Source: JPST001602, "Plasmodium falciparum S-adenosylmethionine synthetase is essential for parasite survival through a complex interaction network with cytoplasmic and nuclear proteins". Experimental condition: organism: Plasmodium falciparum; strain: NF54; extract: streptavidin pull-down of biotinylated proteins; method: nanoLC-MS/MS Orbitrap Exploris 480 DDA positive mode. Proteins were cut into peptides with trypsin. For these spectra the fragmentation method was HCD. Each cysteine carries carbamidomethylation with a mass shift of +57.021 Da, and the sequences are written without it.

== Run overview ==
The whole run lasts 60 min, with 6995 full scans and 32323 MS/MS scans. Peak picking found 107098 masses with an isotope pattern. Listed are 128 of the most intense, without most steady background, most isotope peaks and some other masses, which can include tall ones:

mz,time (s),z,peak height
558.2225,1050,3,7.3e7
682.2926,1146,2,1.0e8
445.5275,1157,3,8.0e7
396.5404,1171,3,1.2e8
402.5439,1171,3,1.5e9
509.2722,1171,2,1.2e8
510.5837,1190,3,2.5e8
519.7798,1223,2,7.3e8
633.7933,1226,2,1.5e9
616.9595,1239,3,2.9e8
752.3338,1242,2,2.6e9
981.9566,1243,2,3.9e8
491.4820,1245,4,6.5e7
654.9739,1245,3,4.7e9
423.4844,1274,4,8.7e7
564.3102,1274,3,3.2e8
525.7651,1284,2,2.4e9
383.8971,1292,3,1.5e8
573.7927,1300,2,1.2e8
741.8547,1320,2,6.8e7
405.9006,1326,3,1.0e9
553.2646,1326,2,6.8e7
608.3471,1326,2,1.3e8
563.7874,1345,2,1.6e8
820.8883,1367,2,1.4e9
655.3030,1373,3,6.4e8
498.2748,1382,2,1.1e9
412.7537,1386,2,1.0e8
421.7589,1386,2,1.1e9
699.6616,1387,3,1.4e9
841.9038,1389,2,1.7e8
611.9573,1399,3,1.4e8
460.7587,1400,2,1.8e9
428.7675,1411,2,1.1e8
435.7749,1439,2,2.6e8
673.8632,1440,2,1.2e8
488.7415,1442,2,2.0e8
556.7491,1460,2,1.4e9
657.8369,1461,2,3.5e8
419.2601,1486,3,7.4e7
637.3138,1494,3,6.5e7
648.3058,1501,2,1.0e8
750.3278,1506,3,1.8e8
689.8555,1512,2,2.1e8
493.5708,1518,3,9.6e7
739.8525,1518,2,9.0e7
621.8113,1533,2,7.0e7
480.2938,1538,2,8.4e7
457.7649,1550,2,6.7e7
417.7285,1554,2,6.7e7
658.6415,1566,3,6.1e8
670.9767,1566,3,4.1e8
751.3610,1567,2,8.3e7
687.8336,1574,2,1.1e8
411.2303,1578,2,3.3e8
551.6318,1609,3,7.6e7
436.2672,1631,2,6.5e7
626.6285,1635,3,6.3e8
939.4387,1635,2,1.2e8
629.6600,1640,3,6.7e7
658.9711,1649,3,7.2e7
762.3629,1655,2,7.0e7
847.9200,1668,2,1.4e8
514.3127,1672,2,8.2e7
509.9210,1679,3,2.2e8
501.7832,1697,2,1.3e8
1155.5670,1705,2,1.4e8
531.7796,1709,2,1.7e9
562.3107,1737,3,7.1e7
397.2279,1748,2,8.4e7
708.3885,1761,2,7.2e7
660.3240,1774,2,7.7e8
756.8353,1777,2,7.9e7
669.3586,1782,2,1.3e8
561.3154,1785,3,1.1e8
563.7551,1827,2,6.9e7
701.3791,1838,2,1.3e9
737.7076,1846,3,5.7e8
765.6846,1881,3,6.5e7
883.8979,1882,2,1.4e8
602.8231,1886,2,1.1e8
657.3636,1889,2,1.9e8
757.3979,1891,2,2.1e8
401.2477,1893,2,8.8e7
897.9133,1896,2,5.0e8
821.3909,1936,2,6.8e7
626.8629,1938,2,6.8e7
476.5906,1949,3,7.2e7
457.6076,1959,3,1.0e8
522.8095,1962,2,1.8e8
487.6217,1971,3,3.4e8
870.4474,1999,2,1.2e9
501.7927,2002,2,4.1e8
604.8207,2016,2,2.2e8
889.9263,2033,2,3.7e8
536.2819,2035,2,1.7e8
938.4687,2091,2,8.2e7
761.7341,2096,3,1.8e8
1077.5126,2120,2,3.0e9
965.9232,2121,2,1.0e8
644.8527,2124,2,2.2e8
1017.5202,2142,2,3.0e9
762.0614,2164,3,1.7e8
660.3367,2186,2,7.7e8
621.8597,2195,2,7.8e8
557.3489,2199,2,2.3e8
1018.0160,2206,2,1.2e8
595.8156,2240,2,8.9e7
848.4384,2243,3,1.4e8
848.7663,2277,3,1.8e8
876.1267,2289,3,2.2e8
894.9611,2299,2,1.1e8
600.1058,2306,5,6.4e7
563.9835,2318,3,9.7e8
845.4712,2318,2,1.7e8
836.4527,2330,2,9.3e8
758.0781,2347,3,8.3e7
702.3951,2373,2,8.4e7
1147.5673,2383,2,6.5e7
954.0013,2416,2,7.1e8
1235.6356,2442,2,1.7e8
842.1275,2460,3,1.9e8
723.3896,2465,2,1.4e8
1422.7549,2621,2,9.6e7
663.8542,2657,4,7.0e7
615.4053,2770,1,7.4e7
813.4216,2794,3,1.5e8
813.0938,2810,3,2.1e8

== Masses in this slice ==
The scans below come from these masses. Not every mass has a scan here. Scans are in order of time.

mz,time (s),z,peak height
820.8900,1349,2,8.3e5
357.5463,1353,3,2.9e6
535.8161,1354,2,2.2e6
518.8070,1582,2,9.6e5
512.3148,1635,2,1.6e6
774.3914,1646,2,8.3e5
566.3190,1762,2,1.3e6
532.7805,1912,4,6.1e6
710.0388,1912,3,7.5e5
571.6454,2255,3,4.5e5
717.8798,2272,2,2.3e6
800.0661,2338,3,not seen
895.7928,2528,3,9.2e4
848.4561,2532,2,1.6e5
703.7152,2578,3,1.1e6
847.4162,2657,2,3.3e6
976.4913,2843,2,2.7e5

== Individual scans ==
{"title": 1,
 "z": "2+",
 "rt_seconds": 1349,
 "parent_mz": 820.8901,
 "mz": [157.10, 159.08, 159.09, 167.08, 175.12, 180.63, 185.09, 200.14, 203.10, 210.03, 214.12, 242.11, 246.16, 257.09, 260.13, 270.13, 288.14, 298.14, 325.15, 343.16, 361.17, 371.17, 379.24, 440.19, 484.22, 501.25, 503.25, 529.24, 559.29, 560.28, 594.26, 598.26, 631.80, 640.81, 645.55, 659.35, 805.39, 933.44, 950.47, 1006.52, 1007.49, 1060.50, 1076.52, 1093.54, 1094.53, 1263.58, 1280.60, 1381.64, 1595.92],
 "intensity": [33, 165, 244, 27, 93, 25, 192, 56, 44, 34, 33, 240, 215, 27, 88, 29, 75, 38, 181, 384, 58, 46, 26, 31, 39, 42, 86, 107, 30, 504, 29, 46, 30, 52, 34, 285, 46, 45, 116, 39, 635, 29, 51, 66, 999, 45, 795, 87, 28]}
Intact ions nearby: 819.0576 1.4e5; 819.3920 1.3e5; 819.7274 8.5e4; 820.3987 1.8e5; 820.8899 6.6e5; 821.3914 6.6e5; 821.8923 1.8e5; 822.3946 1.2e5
Fragment assignments: no assignments
Top hit: no confident match

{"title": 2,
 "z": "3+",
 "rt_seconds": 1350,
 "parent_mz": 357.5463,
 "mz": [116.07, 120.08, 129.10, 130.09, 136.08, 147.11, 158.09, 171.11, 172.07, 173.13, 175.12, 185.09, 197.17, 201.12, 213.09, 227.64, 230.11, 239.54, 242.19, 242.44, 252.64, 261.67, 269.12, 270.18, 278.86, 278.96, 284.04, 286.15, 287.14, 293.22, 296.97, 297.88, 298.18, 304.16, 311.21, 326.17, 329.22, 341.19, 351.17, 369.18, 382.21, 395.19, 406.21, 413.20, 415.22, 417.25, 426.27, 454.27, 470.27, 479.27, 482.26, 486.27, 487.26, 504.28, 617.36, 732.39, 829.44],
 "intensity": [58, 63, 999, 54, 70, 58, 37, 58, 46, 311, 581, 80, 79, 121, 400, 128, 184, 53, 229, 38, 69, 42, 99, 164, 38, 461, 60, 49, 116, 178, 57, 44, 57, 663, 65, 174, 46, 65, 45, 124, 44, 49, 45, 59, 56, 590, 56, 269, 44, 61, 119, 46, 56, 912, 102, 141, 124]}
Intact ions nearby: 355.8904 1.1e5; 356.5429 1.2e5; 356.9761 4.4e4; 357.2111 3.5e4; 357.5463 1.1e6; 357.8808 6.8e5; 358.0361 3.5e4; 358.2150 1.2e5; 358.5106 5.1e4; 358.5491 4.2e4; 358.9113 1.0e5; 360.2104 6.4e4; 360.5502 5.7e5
Fragment assignments: 158.09 = y1-NH3, 173.13 = IS-CO internal, 175.12 = y1, 185.09 = PD-CO internal, 201.12 = IS internal, 213.09 = PD internal, 227.64 = b4^2, 242.19 = b2, 252.64 = y4^2, 286.15 = y2-H2O, 287.14 = y2-NH3, 304.16 = y2, 326.17 = PDI internal, 341.19 = KPD internal, 413.20 = PDIS internal, 415.22 = y7^2, 417.25 = y3, 426.27 = a4, 454.27 = b4, 470.27 = y8-H2O^2, 479.27 = y8^2, 486.27 = y4-H2O, 504.28 = y4, 617.36 = y5, 732.39 = y6, 829.44 = y7
Top hit: LKPDISLER (99%)

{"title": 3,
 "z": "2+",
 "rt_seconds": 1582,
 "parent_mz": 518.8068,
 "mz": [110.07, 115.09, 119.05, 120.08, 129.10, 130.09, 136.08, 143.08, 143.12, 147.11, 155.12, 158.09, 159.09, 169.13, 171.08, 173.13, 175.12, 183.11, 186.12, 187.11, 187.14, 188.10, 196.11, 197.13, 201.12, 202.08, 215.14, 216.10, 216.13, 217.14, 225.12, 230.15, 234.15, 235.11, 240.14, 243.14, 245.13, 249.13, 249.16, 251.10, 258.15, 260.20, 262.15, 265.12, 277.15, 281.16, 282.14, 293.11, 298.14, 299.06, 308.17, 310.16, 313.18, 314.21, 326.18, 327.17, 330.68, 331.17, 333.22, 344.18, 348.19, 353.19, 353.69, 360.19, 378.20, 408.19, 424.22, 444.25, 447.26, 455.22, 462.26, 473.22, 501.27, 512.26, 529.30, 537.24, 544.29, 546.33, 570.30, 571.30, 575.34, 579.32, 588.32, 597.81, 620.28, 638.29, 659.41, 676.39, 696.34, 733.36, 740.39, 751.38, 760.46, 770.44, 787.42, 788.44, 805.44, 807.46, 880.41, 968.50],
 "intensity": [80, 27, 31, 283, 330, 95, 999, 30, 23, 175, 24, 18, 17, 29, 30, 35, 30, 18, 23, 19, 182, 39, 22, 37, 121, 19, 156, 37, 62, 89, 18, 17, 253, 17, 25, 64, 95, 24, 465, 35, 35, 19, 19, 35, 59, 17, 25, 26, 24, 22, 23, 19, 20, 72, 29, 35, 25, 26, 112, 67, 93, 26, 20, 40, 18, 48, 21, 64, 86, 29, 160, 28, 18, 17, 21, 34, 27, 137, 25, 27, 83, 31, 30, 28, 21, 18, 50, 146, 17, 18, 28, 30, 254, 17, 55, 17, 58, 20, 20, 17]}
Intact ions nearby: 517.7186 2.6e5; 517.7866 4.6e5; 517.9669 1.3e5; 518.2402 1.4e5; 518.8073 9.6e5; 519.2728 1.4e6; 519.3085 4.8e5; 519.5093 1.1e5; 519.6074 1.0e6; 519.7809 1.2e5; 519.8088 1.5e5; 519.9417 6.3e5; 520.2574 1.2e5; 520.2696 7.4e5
Fragment assignments: 129.10 = y1-H2O, 130.09 = y1-NH3, 136.08 = Y immonium, 147.11 = y1, 187.14 = IT-CO internal, 197.13 = IT-H2O internal, 202.08 = NS internal, 215.14 = IT internal, 216.13 = y2-H2O, 234.15 = y2, 249.16 = a2, 277.15 = b2, 314.21 = TIV internal, 348.19 = y3, 360.19 = b3-H2O, 378.20 = b3, 447.26 = y4, 529.30 = y5-NH3, 546.33 = y5, 659.41 = y6, 760.46 = y7
Top hit: YITIVVNSK (99%)
Further peaks fit a co-eluting peptide: NTKPFYETIEVSK/3 at m/z 519.27, with 216.10 = b2, 333.22 = y3, 462.26 = y4, 575.34 = y5, 676.39 = y6, 751.38 = b6, 968.50 = y8

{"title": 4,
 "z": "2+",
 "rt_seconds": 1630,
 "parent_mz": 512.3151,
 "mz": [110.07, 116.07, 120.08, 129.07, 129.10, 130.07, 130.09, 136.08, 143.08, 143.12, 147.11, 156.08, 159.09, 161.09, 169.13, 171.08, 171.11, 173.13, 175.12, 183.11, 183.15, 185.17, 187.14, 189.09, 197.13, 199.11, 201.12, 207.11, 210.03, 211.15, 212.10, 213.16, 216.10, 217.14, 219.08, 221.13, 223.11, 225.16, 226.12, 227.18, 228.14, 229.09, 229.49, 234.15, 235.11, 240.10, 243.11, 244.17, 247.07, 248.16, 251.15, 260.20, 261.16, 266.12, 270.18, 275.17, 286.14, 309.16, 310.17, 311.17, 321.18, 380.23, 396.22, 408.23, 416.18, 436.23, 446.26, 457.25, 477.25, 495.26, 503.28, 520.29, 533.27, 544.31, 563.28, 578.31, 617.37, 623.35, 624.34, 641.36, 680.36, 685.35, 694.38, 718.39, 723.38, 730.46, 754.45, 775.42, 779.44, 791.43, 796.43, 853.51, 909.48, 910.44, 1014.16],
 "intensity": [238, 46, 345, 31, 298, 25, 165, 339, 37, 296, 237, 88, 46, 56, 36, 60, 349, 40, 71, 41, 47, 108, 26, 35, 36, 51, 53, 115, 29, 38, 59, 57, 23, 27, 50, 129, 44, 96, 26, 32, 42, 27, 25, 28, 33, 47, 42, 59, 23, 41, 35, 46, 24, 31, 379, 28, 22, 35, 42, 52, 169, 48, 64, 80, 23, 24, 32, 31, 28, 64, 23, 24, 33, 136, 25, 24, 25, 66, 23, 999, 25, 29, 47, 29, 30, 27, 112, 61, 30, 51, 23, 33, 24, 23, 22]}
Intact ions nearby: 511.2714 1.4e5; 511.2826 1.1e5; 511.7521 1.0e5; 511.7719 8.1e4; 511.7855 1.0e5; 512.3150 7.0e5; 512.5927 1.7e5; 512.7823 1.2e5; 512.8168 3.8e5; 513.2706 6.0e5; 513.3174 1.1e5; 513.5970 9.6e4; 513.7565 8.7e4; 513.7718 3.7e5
Fragment assignments: 129.10 = y1-H2O, 130.09 = y1-NH3, 143.12 = a2, 147.11 = y1, 171.11 = b2, 234.15 = y2, 270.18 = b3, 309.16 = PPN internal, 311.17 = PNV internal, 321.18 = y6^2, 408.23 = PPNV internal, 495.26 = PPNVS internal, 544.31 = y5, 623.35 = y6-H2O, 624.34 = y6-NH3, 641.36 = y6, 754.45 = y7, 853.51 = y8
Top hit: GLVLPPNVSK (99%)

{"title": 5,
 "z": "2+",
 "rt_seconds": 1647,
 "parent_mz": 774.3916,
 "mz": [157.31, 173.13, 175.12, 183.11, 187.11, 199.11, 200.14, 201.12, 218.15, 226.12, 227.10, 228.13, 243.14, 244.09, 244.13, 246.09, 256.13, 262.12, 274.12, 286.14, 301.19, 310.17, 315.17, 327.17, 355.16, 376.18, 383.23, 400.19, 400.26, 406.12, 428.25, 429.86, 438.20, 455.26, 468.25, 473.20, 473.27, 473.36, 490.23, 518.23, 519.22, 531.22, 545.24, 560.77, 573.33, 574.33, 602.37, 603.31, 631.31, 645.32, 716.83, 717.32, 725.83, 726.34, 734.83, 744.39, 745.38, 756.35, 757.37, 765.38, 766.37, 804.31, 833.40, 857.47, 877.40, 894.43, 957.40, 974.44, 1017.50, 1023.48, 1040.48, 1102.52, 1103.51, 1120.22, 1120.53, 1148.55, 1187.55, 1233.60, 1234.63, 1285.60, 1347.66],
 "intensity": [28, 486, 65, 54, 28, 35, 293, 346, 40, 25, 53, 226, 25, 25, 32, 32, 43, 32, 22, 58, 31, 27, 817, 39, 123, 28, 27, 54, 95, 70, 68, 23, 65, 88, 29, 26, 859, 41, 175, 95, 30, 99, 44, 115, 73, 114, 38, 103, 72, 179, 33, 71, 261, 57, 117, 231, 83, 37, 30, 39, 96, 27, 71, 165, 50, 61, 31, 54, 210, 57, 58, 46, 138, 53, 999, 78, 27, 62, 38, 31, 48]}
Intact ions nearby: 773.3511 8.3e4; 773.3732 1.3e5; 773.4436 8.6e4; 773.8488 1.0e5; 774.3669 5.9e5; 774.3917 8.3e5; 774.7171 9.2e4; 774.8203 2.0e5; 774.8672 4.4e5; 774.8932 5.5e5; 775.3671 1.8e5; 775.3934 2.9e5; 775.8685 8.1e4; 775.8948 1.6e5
Fragment assignments: 173.13 = a2, 183.11 = b2-H2O, 199.11 = PE-CO internal, 200.14 = IN-CO internal, 201.12 = b2, 227.10 = PE internal, 228.13 = IN internal, 244.13 = y2-H2O, 315.17 = b3, 355.16 = PEQ internal, 376.18 = y3, 400.26 = a4, 428.25 = b4, 473.20 = y4-NH3, 490.23 = y4, 518.23 = PEQY internal, 560.77 = y9^2, 603.31 = y5, 631.31 = PEQYI internal, 766.37 = y6, 877.40 = y7-NH3, 894.43 = y7, 1023.48 = y8, 1102.52 = y9-H2O, 1103.51 = y9-NH3, 1120.53 = y9, 1347.66 = y11
Top hit: SINIPEQYINNDK (99%)

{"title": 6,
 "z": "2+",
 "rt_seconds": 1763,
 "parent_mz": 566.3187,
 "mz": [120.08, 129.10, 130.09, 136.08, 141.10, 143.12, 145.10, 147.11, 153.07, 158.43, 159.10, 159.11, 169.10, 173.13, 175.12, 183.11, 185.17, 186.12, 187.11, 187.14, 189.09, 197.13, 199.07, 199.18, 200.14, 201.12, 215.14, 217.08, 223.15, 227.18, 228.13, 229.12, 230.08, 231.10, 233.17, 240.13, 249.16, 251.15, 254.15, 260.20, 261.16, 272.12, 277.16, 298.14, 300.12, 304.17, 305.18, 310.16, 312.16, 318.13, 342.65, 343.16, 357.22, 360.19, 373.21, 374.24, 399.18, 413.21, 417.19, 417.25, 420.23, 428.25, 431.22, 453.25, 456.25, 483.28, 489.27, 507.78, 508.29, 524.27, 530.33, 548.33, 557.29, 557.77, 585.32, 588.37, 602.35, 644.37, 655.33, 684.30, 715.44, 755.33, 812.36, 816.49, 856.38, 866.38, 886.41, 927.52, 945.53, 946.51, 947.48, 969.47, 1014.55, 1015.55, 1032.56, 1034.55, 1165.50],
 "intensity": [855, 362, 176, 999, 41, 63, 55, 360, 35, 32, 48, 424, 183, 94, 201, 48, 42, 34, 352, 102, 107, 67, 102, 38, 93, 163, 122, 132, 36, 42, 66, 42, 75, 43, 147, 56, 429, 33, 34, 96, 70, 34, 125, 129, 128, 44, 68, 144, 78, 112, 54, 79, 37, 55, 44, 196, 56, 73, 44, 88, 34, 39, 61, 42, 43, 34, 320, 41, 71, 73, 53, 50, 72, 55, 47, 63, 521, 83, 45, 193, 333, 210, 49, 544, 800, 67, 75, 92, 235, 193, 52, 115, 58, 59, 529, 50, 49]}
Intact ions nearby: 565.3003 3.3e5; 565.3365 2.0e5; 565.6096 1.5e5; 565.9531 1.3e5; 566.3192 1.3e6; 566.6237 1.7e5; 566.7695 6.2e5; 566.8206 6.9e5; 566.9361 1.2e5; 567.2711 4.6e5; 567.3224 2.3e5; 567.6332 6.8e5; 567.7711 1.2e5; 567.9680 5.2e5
Fragment assignments: 129.10 = y1-H2O, 130.09 = y1-NH3, 147.11 = y1, 159.11 = a2, 169.10 = b2-H2O, 187.11 = b2, 260.20 = y2, 298.14 = b3-H2O, 300.12 = SET-H2O internal, 318.13 = SET internal, 343.16 = LDN internal, 357.22 = y3-NH3, 374.24 = y3, 399.18 = b4-H2O, 431.22 = SETL internal, 489.27 = y4, 507.78 = y9-H2O^2, 585.32 = y5-NH3, 602.35 = y5, 715.44 = y6, 816.49 = y7, 927.52 = y8-H2O, 945.53 = y8, 1014.55 = y9-H2O, 1015.55 = y9-H2O 13C, 1032.56 = y9
Top hit: VSETLLDNLK (99%)
Further peaks fit a co-eluting peptide: YLTACAMFR/2 at m/z 566.77, with 175.12 = y1, 277.16 = b2, 524.27 = y4, 684.30 = y5, 856.38 = y7, 969.47 = y8

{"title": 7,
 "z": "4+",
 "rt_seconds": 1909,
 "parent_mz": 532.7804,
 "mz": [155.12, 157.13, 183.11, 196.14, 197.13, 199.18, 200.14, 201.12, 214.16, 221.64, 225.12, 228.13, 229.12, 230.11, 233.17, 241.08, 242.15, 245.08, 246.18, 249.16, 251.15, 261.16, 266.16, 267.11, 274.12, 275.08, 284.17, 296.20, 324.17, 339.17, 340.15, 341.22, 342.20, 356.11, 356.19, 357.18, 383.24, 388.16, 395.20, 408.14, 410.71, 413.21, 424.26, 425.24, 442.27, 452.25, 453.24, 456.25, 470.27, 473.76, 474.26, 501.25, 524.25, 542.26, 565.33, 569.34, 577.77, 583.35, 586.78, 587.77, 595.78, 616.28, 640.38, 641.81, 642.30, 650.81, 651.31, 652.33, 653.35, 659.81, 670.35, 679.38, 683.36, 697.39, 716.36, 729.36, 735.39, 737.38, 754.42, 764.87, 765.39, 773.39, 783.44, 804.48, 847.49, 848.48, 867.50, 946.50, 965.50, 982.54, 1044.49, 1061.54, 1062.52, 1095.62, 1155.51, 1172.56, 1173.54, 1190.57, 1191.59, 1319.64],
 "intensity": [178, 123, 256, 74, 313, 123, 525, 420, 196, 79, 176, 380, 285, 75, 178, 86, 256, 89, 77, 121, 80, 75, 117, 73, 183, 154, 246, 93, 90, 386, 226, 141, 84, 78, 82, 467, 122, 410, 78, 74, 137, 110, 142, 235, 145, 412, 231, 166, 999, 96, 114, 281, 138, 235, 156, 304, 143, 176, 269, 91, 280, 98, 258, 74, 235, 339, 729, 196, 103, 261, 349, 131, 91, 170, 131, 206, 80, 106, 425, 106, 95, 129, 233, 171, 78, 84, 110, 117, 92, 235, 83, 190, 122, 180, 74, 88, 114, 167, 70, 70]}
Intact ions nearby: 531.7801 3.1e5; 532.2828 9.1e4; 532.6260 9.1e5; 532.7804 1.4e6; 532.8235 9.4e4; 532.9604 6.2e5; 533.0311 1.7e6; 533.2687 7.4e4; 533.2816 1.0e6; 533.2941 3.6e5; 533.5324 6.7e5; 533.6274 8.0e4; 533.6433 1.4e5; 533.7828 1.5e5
Fragment assignments: 200.14 = LN-CO internal, 201.12 = ID-CO internal, 214.16 = a2, 225.12 = b2-NH3, 228.13 = LN internal, 229.12 = ID internal, 242.15 = b2, 245.08 = ED internal, 266.16 = y2-H2O, 267.11 = EH internal, 284.17 = y2, 339.17 = b3-H2O, 340.15 = b3-NH3, 341.22 = ILN internal, 342.20 = IDI internal, 356.19 = NIQ internal, 357.18 = b3, 395.20 = y3-H2O, 408.14 = EDY internal, 413.21 = y3, 442.27 = a4, 452.25 = b4-H2O, 453.24 = b4-NH3, 456.25 = DILN internal, 470.27 = b4, 473.76 = y7^2, 474.26 = y7^2 13C, 524.25 = y4-H2O, 542.26 = y4, 565.33 = b5-H2O, 583.35 = b5, 586.78 = y9-H2O^2, 595.78 = y9^2, 650.81 = y10-H2O^2, 651.31 = y10-NH3^2, 652.33 = y5-H2O, 659.81 = y10^2, 670.35 = y5, 679.38 = b6-H2O, 697.39 = b6, 716.36 = y11^2, 764.87 = y12-NH3^2, 773.39 = y12^2, 783.44 = y6, 946.50 = y7, 1044.49 = y8-NH3, 1061.54 = y8, 1172.56 = y9-H2O, 1173.54 = y9-NH3, 1190.57 = y9
Top hit: QIDILNIQEDYIKEEHK (99%)
Further peaks fit a co-eluting peptide: ICNLLDINAVSHVK/3 at m/z 532.63, with 246.18 = y2, 274.12 = b2, 388.16 = b3, 501.25 = b4, 569.34 = y5, 640.38 = y6, 729.36 = b6, 754.42 = y7, 867.50 = y8, 982.54 = y9, 1095.62 = y10

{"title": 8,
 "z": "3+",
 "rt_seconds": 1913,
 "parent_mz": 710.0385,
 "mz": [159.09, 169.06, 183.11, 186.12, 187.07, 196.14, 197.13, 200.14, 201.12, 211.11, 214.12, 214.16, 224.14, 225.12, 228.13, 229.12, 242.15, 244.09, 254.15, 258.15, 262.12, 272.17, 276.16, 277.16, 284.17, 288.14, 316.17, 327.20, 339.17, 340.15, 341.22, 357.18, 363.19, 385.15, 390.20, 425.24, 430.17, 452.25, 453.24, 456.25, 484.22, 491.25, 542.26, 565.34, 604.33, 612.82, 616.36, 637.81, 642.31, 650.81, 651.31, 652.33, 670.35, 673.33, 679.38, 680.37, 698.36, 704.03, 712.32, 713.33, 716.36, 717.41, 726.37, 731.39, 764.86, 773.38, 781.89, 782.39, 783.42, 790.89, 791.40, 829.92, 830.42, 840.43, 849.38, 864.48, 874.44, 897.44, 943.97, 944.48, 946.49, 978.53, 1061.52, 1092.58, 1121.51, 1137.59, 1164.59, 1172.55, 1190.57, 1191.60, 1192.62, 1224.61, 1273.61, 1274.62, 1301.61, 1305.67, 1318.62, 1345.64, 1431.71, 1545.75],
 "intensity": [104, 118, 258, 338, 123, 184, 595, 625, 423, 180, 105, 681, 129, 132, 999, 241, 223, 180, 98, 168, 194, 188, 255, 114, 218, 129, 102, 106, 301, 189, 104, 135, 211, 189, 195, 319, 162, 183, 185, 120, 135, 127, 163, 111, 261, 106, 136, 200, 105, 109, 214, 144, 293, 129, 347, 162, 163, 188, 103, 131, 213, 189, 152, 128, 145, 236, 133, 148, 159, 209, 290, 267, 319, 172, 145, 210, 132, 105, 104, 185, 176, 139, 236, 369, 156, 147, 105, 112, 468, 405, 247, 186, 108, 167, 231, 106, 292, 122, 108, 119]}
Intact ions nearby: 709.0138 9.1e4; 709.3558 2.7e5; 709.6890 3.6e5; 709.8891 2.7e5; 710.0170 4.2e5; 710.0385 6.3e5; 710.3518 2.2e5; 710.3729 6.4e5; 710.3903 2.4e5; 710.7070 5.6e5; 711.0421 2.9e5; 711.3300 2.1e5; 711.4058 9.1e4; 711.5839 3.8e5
Same neutral mass as scan 7, in a different charge state and at about the same time. Recurring here: scan 7's y4, y5, y6, y7, y8, y9, y11^2 and y12^2.
Fragment assignments: 214.16 = a2, 224.14 = b2-H2O, 225.12 = b2-NH3, 242.15 = b2, 284.17 = y2, 339.17 = b3-H2O, 340.15 = b3-NH3, 341.22 = ILN internal, 357.18 = b3, 452.25 = b4-H2O, 453.24 = b4-NH3, 456.25 = DILN internal, 542.26 = y4, 565.34 = b5-H2O, 650.81 = y10-H2O^2, 651.31 = y10-NH3^2, 652.33 = y5-H2O, 670.35 = y5, 679.38 = b6-H2O, 680.37 = b6-NH3, 704.03 = p-H2O^3, 716.36 = y11^2, 764.86 = y12-NH3^2, 773.38 = y12^2, 783.42 = y6, 829.92 = y13^2, 830.42 = y13^2 13C, 943.97 = y15^2, 944.48 = y15^2 13C, 946.49 = y7, 1061.52 = y8, 1164.59 = b10-H2O, 1172.55 = y9-H2O, 1190.57 = y9, 1301.61 = y10-NH3, 1318.62 = y10, 1431.71 = y11, 1545.75 = y12
Top hit: QIDILNIQEDYIKEEHK (99%)
Further peaks fit a co-eluting peptide: INVNNFILQSEK/2 at m/z 709.89, with 228.13 = b2, 276.16 = y2, 327.20 = b3, 363.19 = y3, 491.25 = y4, 604.33 = y5, 978.53 = y8, 1092.58 = y9, 1305.67 = y11

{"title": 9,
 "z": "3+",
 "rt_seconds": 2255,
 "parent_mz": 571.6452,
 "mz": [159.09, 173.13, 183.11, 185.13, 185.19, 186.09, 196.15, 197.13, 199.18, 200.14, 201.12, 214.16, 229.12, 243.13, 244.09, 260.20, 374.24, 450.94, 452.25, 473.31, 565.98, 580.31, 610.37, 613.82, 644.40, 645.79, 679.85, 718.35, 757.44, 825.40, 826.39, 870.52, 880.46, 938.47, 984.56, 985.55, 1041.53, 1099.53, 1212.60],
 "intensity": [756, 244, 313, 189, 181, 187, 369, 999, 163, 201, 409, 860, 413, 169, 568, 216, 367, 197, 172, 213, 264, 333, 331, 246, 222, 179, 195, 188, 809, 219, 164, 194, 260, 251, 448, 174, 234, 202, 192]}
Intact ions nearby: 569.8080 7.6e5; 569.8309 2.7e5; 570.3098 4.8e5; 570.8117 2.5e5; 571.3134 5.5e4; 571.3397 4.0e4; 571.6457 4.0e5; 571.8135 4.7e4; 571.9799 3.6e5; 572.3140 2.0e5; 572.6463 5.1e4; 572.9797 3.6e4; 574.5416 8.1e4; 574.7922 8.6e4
Fragment assignments: 201.12 = LD-CO internal, 214.16 = a2, 229.12 = LD internal, 244.09 = DQ internal, 260.20 = y2, 374.24 = y3, 452.25 = b4-H2O, 473.31 = y4, 580.31 = b5-H2O, 610.37 = y5, 613.82 = y10-NH3^2, 679.85 = y11^2, 757.44 = y6, 825.40 = b7-H2O, 870.52 = y7, 984.56 = y8
Top hit: QILDQMNIFHVNLK (99%)

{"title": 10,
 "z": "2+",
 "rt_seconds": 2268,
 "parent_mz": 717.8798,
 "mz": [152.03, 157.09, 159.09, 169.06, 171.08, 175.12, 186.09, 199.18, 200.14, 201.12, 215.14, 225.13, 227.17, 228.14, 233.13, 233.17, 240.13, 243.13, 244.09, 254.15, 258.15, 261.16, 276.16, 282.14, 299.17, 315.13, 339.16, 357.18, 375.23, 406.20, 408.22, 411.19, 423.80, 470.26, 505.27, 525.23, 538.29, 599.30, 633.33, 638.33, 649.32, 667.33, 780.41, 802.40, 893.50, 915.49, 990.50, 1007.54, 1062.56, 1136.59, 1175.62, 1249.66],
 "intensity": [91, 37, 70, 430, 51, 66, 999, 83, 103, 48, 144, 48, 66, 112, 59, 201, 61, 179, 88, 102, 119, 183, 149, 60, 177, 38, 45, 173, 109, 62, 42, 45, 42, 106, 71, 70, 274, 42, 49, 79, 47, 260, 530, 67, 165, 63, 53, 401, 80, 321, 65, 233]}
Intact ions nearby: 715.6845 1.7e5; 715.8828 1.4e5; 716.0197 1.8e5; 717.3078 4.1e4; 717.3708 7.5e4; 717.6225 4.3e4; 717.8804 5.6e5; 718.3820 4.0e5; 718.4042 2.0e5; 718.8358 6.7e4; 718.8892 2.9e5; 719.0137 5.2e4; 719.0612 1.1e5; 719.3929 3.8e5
Fragment assignments: 169.06 = b2-NH3, 186.09 = b2, 199.18 = IL-CO internal, 200.14 = NI-CO internal, 215.14 = LE-CO internal, 227.17 = IL internal, 228.14 = NI internal, 243.13 = LE internal, 244.09 = EN internal, 258.15 = y2-H2O, 276.16 = y2, 282.14 = b3-NH3, 299.17 = b3, 357.18 = LEN internal, 375.23 = y3, 406.20 = LEY internal, 411.19 = b4-NH3, 470.26 = LENI internal, 505.27 = LEYV internal, 525.23 = b5-NH3, 538.29 = y4, 649.32 = y5-H2O, 667.33 = y5, 780.41 = y6, 893.50 = y7, 1007.54 = y8, 1136.59 = y9, 1249.66 = y10
Top hit: GQLENILEYVEK (99%)

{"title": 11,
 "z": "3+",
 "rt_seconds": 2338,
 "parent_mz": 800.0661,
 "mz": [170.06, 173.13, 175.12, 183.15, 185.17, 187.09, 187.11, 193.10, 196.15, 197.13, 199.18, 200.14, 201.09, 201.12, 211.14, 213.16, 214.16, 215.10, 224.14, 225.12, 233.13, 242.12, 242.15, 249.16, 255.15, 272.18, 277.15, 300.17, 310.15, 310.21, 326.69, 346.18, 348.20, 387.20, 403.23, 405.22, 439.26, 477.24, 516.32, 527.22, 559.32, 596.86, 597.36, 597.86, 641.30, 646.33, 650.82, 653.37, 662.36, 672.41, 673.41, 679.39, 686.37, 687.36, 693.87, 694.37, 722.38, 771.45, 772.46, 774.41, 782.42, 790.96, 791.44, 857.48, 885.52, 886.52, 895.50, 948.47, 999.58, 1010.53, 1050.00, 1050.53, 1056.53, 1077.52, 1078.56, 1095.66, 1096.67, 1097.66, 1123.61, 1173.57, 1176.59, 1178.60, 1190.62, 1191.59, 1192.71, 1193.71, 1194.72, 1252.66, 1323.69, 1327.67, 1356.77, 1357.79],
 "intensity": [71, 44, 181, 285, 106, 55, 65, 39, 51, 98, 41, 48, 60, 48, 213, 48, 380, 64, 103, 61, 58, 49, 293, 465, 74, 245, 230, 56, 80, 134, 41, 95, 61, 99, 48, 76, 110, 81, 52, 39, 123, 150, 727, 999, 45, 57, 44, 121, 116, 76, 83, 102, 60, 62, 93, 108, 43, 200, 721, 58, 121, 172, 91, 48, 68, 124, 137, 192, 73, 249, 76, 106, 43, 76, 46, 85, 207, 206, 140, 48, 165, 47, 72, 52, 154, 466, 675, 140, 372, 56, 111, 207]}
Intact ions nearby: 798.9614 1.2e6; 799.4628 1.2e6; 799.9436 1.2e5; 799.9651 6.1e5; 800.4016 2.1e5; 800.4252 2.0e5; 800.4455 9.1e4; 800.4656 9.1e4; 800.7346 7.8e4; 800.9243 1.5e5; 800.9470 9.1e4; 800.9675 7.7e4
Fragment assignments: 175.12 = y1, 272.18 = a2, 300.17 = b2, 346.18 = y3, 857.48 = y8, 1050.00 = y19^2, 1173.57 = y11-NH3, 1190.62 = y11, 1327.67 = y12
Top hit: WITDNDVLNHGEFALLVDGNR (90%)
Further peaks fit a co-eluting peptide: QIYPPINVLPSLSR/2 at m/z 798.96, with 242.15 = b2, 559.32 = y5, 672.41 = y6, 885.52 = y8, 1192.71 = y11

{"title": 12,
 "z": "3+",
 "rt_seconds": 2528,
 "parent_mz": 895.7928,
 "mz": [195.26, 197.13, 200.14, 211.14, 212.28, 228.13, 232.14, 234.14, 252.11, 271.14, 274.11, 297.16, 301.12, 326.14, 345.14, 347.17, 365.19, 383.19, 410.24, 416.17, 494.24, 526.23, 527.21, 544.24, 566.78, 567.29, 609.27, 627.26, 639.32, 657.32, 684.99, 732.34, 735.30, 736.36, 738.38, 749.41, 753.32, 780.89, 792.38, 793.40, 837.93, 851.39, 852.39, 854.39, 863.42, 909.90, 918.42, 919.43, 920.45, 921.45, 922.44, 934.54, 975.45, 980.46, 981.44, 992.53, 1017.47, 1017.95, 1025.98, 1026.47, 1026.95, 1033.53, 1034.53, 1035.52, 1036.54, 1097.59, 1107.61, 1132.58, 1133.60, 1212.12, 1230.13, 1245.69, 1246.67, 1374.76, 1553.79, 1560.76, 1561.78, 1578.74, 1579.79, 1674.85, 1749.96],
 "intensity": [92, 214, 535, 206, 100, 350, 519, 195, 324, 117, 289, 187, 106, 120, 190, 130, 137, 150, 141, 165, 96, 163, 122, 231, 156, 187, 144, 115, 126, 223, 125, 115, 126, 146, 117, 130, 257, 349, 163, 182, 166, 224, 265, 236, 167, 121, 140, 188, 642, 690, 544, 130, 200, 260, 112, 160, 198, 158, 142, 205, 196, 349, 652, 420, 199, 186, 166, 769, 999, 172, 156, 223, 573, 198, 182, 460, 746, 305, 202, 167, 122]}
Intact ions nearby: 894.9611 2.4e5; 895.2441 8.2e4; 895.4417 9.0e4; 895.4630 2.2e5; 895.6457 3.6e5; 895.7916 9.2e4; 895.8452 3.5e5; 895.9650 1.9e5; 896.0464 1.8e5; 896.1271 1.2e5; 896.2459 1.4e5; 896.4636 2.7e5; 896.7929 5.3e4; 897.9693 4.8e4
Fragment assignments: 200.14 = a2, 228.13 = b2, 232.14 = y2, 297.16 = b3-H2O, 347.17 = y3, 410.24 = b4-H2O, 544.24 = PYDAP internal, 566.78 = y10^2, 657.32 = PYDAPL internal, 732.34 = y13-H2O^2, 736.36 = y6, 851.39 = y7, 922.44 = y8, 1035.52 = y9, 1107.61 = b10, 1132.58 = y10, 1553.79 = b14, 1560.76 = y14-H2O, 1578.74 = y14
Top hit: NLSLIQTSHIPYDAPLADFLEN[Deamidated]GR (90%)

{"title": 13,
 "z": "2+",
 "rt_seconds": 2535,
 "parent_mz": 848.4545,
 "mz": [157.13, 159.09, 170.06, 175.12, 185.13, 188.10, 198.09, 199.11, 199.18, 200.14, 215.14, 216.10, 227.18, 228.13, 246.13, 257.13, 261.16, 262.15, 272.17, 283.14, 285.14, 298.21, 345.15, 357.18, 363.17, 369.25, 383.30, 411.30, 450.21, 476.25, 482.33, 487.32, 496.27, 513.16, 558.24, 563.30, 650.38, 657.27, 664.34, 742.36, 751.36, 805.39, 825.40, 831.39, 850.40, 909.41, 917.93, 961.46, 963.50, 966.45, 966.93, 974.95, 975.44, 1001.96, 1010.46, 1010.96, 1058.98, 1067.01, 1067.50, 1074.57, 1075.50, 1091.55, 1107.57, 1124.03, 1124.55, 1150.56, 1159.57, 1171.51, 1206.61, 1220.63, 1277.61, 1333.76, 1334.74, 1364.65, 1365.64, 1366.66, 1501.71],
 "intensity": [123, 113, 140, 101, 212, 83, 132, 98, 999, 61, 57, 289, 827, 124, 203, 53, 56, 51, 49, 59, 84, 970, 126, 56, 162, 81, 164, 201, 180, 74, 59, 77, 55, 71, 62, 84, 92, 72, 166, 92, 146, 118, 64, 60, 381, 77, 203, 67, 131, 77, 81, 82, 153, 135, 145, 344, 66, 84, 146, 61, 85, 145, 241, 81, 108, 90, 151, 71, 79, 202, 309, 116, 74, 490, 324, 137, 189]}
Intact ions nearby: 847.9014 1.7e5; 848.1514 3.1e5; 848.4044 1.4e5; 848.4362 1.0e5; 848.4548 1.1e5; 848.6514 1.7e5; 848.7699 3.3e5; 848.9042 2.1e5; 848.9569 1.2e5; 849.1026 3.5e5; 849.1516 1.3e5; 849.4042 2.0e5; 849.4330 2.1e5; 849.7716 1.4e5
Fragment assignments: 188.10 = a2, 198.09 = b2-H2O, 216.10 = b2, 345.15 = b3-H2O, 363.17 = b3, 476.25 = b4, 487.32 = y4, 650.38 = y5, 1107.57 = y9, 1220.63 = y10, 1333.76 = y11
Top hit: NTFLINDDIYNLIK (90%)

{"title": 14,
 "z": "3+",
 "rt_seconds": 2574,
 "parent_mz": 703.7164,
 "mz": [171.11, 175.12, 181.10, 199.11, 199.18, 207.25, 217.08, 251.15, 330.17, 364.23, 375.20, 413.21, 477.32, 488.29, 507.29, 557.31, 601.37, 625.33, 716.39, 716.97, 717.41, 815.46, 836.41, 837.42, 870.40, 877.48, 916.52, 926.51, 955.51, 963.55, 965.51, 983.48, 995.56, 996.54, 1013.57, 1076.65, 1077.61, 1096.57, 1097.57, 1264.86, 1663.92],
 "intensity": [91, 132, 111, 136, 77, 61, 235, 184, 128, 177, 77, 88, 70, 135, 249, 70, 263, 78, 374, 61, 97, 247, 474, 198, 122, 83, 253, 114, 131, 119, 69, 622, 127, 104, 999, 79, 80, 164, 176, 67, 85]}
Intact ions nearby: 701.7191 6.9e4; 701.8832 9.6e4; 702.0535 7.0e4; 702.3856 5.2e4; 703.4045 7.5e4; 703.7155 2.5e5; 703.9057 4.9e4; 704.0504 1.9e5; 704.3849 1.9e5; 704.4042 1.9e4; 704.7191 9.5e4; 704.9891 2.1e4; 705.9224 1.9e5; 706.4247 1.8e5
Fragment assignments: 171.11 = PT-CO internal, 175.12 = y1, 181.10 = PT-H2O internal, 199.11 = PT internal, 251.15 = b2, 364.23 = b3, 375.20 = y3, 413.21 = PTVD internal, 477.32 = b4, 488.29 = y4, 507.29 = y9^2, 601.37 = y5, 716.39 = y6, 815.46 = y7, 916.52 = y8, 983.48 = b8, 995.56 = y9-H2O, 996.54 = y9-NH3, 1013.57 = y9, 1096.57 = b9, 1097.57 = b9 13C
Top hit: IHLLEDDFLPTVDLIAER (99%)

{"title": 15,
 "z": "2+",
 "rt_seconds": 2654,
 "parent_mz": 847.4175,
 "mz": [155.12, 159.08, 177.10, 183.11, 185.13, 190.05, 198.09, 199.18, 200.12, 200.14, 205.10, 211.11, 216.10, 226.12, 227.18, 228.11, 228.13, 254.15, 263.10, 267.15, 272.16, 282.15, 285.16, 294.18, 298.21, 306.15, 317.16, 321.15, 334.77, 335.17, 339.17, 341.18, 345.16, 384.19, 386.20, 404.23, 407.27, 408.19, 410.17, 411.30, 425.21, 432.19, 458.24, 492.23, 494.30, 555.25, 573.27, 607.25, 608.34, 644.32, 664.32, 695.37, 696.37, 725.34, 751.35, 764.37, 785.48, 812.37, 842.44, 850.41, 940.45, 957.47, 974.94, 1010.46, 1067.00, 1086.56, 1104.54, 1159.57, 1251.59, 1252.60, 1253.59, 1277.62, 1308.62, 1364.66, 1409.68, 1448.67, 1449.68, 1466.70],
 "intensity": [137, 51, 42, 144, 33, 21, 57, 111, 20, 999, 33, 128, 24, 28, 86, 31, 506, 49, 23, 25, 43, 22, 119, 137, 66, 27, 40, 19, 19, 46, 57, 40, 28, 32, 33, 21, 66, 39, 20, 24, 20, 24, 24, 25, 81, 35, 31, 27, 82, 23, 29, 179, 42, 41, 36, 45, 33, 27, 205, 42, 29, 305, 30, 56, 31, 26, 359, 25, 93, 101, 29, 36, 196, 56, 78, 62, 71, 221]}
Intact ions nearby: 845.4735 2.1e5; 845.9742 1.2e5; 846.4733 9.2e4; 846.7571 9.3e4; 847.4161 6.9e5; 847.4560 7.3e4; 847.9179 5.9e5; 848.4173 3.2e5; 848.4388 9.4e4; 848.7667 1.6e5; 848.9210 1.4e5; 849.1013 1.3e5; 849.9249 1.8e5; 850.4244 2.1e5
Fragment assignments: 159.08 = GT internal, 177.10 = GF-CO internal, 198.09 = GTG-H2O internal, 200.14 = a2, 205.10 = GF internal, 211.11 = b2-NH3, 216.10 = GTG internal, 228.13 = b2, 254.15 = LGT-H2O internal, 263.10 = FD internal, 267.15 = b3-H2O, 272.16 = LGT internal, 285.16 = b3, 294.18 = y2, 306.15 = TGF internal, 386.20 = b4, 407.27 = y3, 410.17 = FFD internal, 425.21 = b5-H2O, 494.30 = y4, 573.27 = b6-NH3, 608.34 = y5, 695.37 = y6, 725.34 = y13-NH3^2, 842.44 = y7, 940.45 = y8-NH3, 957.47 = y8, 1104.54 = y9, 1308.62 = y11, 1409.68 = y12, 1449.68 = y13-NH3, 1466.70 = y13
Top hit: NLGTGFFDFSNSLFK (99%)

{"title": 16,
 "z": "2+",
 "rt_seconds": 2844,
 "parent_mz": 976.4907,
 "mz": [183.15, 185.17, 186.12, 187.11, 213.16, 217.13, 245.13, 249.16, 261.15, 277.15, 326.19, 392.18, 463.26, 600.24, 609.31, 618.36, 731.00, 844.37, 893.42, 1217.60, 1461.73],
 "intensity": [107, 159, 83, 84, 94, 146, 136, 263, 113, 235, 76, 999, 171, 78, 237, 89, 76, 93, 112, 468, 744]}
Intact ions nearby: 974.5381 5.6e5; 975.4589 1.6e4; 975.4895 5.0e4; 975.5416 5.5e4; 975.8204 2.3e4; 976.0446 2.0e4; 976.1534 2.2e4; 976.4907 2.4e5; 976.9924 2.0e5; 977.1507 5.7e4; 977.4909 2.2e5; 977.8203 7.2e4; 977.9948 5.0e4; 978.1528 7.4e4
Fragment assignments: 245.13 = IM internal, 249.16 = a2, 277.15 = b2, 392.18 = b3, 609.31 = y10^2, 618.36 = y5, 893.42 = y7, 1217.60 = y10, 1461.73 = y12
Top hit: YLDVPFPNLCDIMNLK (90%)

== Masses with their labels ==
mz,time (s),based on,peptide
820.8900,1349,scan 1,unlabelled
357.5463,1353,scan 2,LKPDISLER
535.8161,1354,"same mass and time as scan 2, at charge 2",LKPDISLER
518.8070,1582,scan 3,YITIVVNSK
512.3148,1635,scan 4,GLVLPPNVSK
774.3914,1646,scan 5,SINIPEQYINNDK
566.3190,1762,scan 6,VSETLLDNLK
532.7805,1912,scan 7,QIDILNIQEDYIKEEHK
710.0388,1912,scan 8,QIDILNIQEDYIKEEHK
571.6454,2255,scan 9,QILDQMNIFHVNLK
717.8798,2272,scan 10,GQLENILEYVEK
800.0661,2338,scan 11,WITDNDVLNHGEFALLVDGNR
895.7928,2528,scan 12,NLSLIQTSHIPYDAPLADFLEN[Deamidated]GR
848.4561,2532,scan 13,NTFLINDDIYNLIK
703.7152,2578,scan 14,IHLLEDDFLPTVDLIAER
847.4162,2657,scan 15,NLGTGFFDFSNSLFK
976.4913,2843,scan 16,YLDVPFPNLCDIMNLK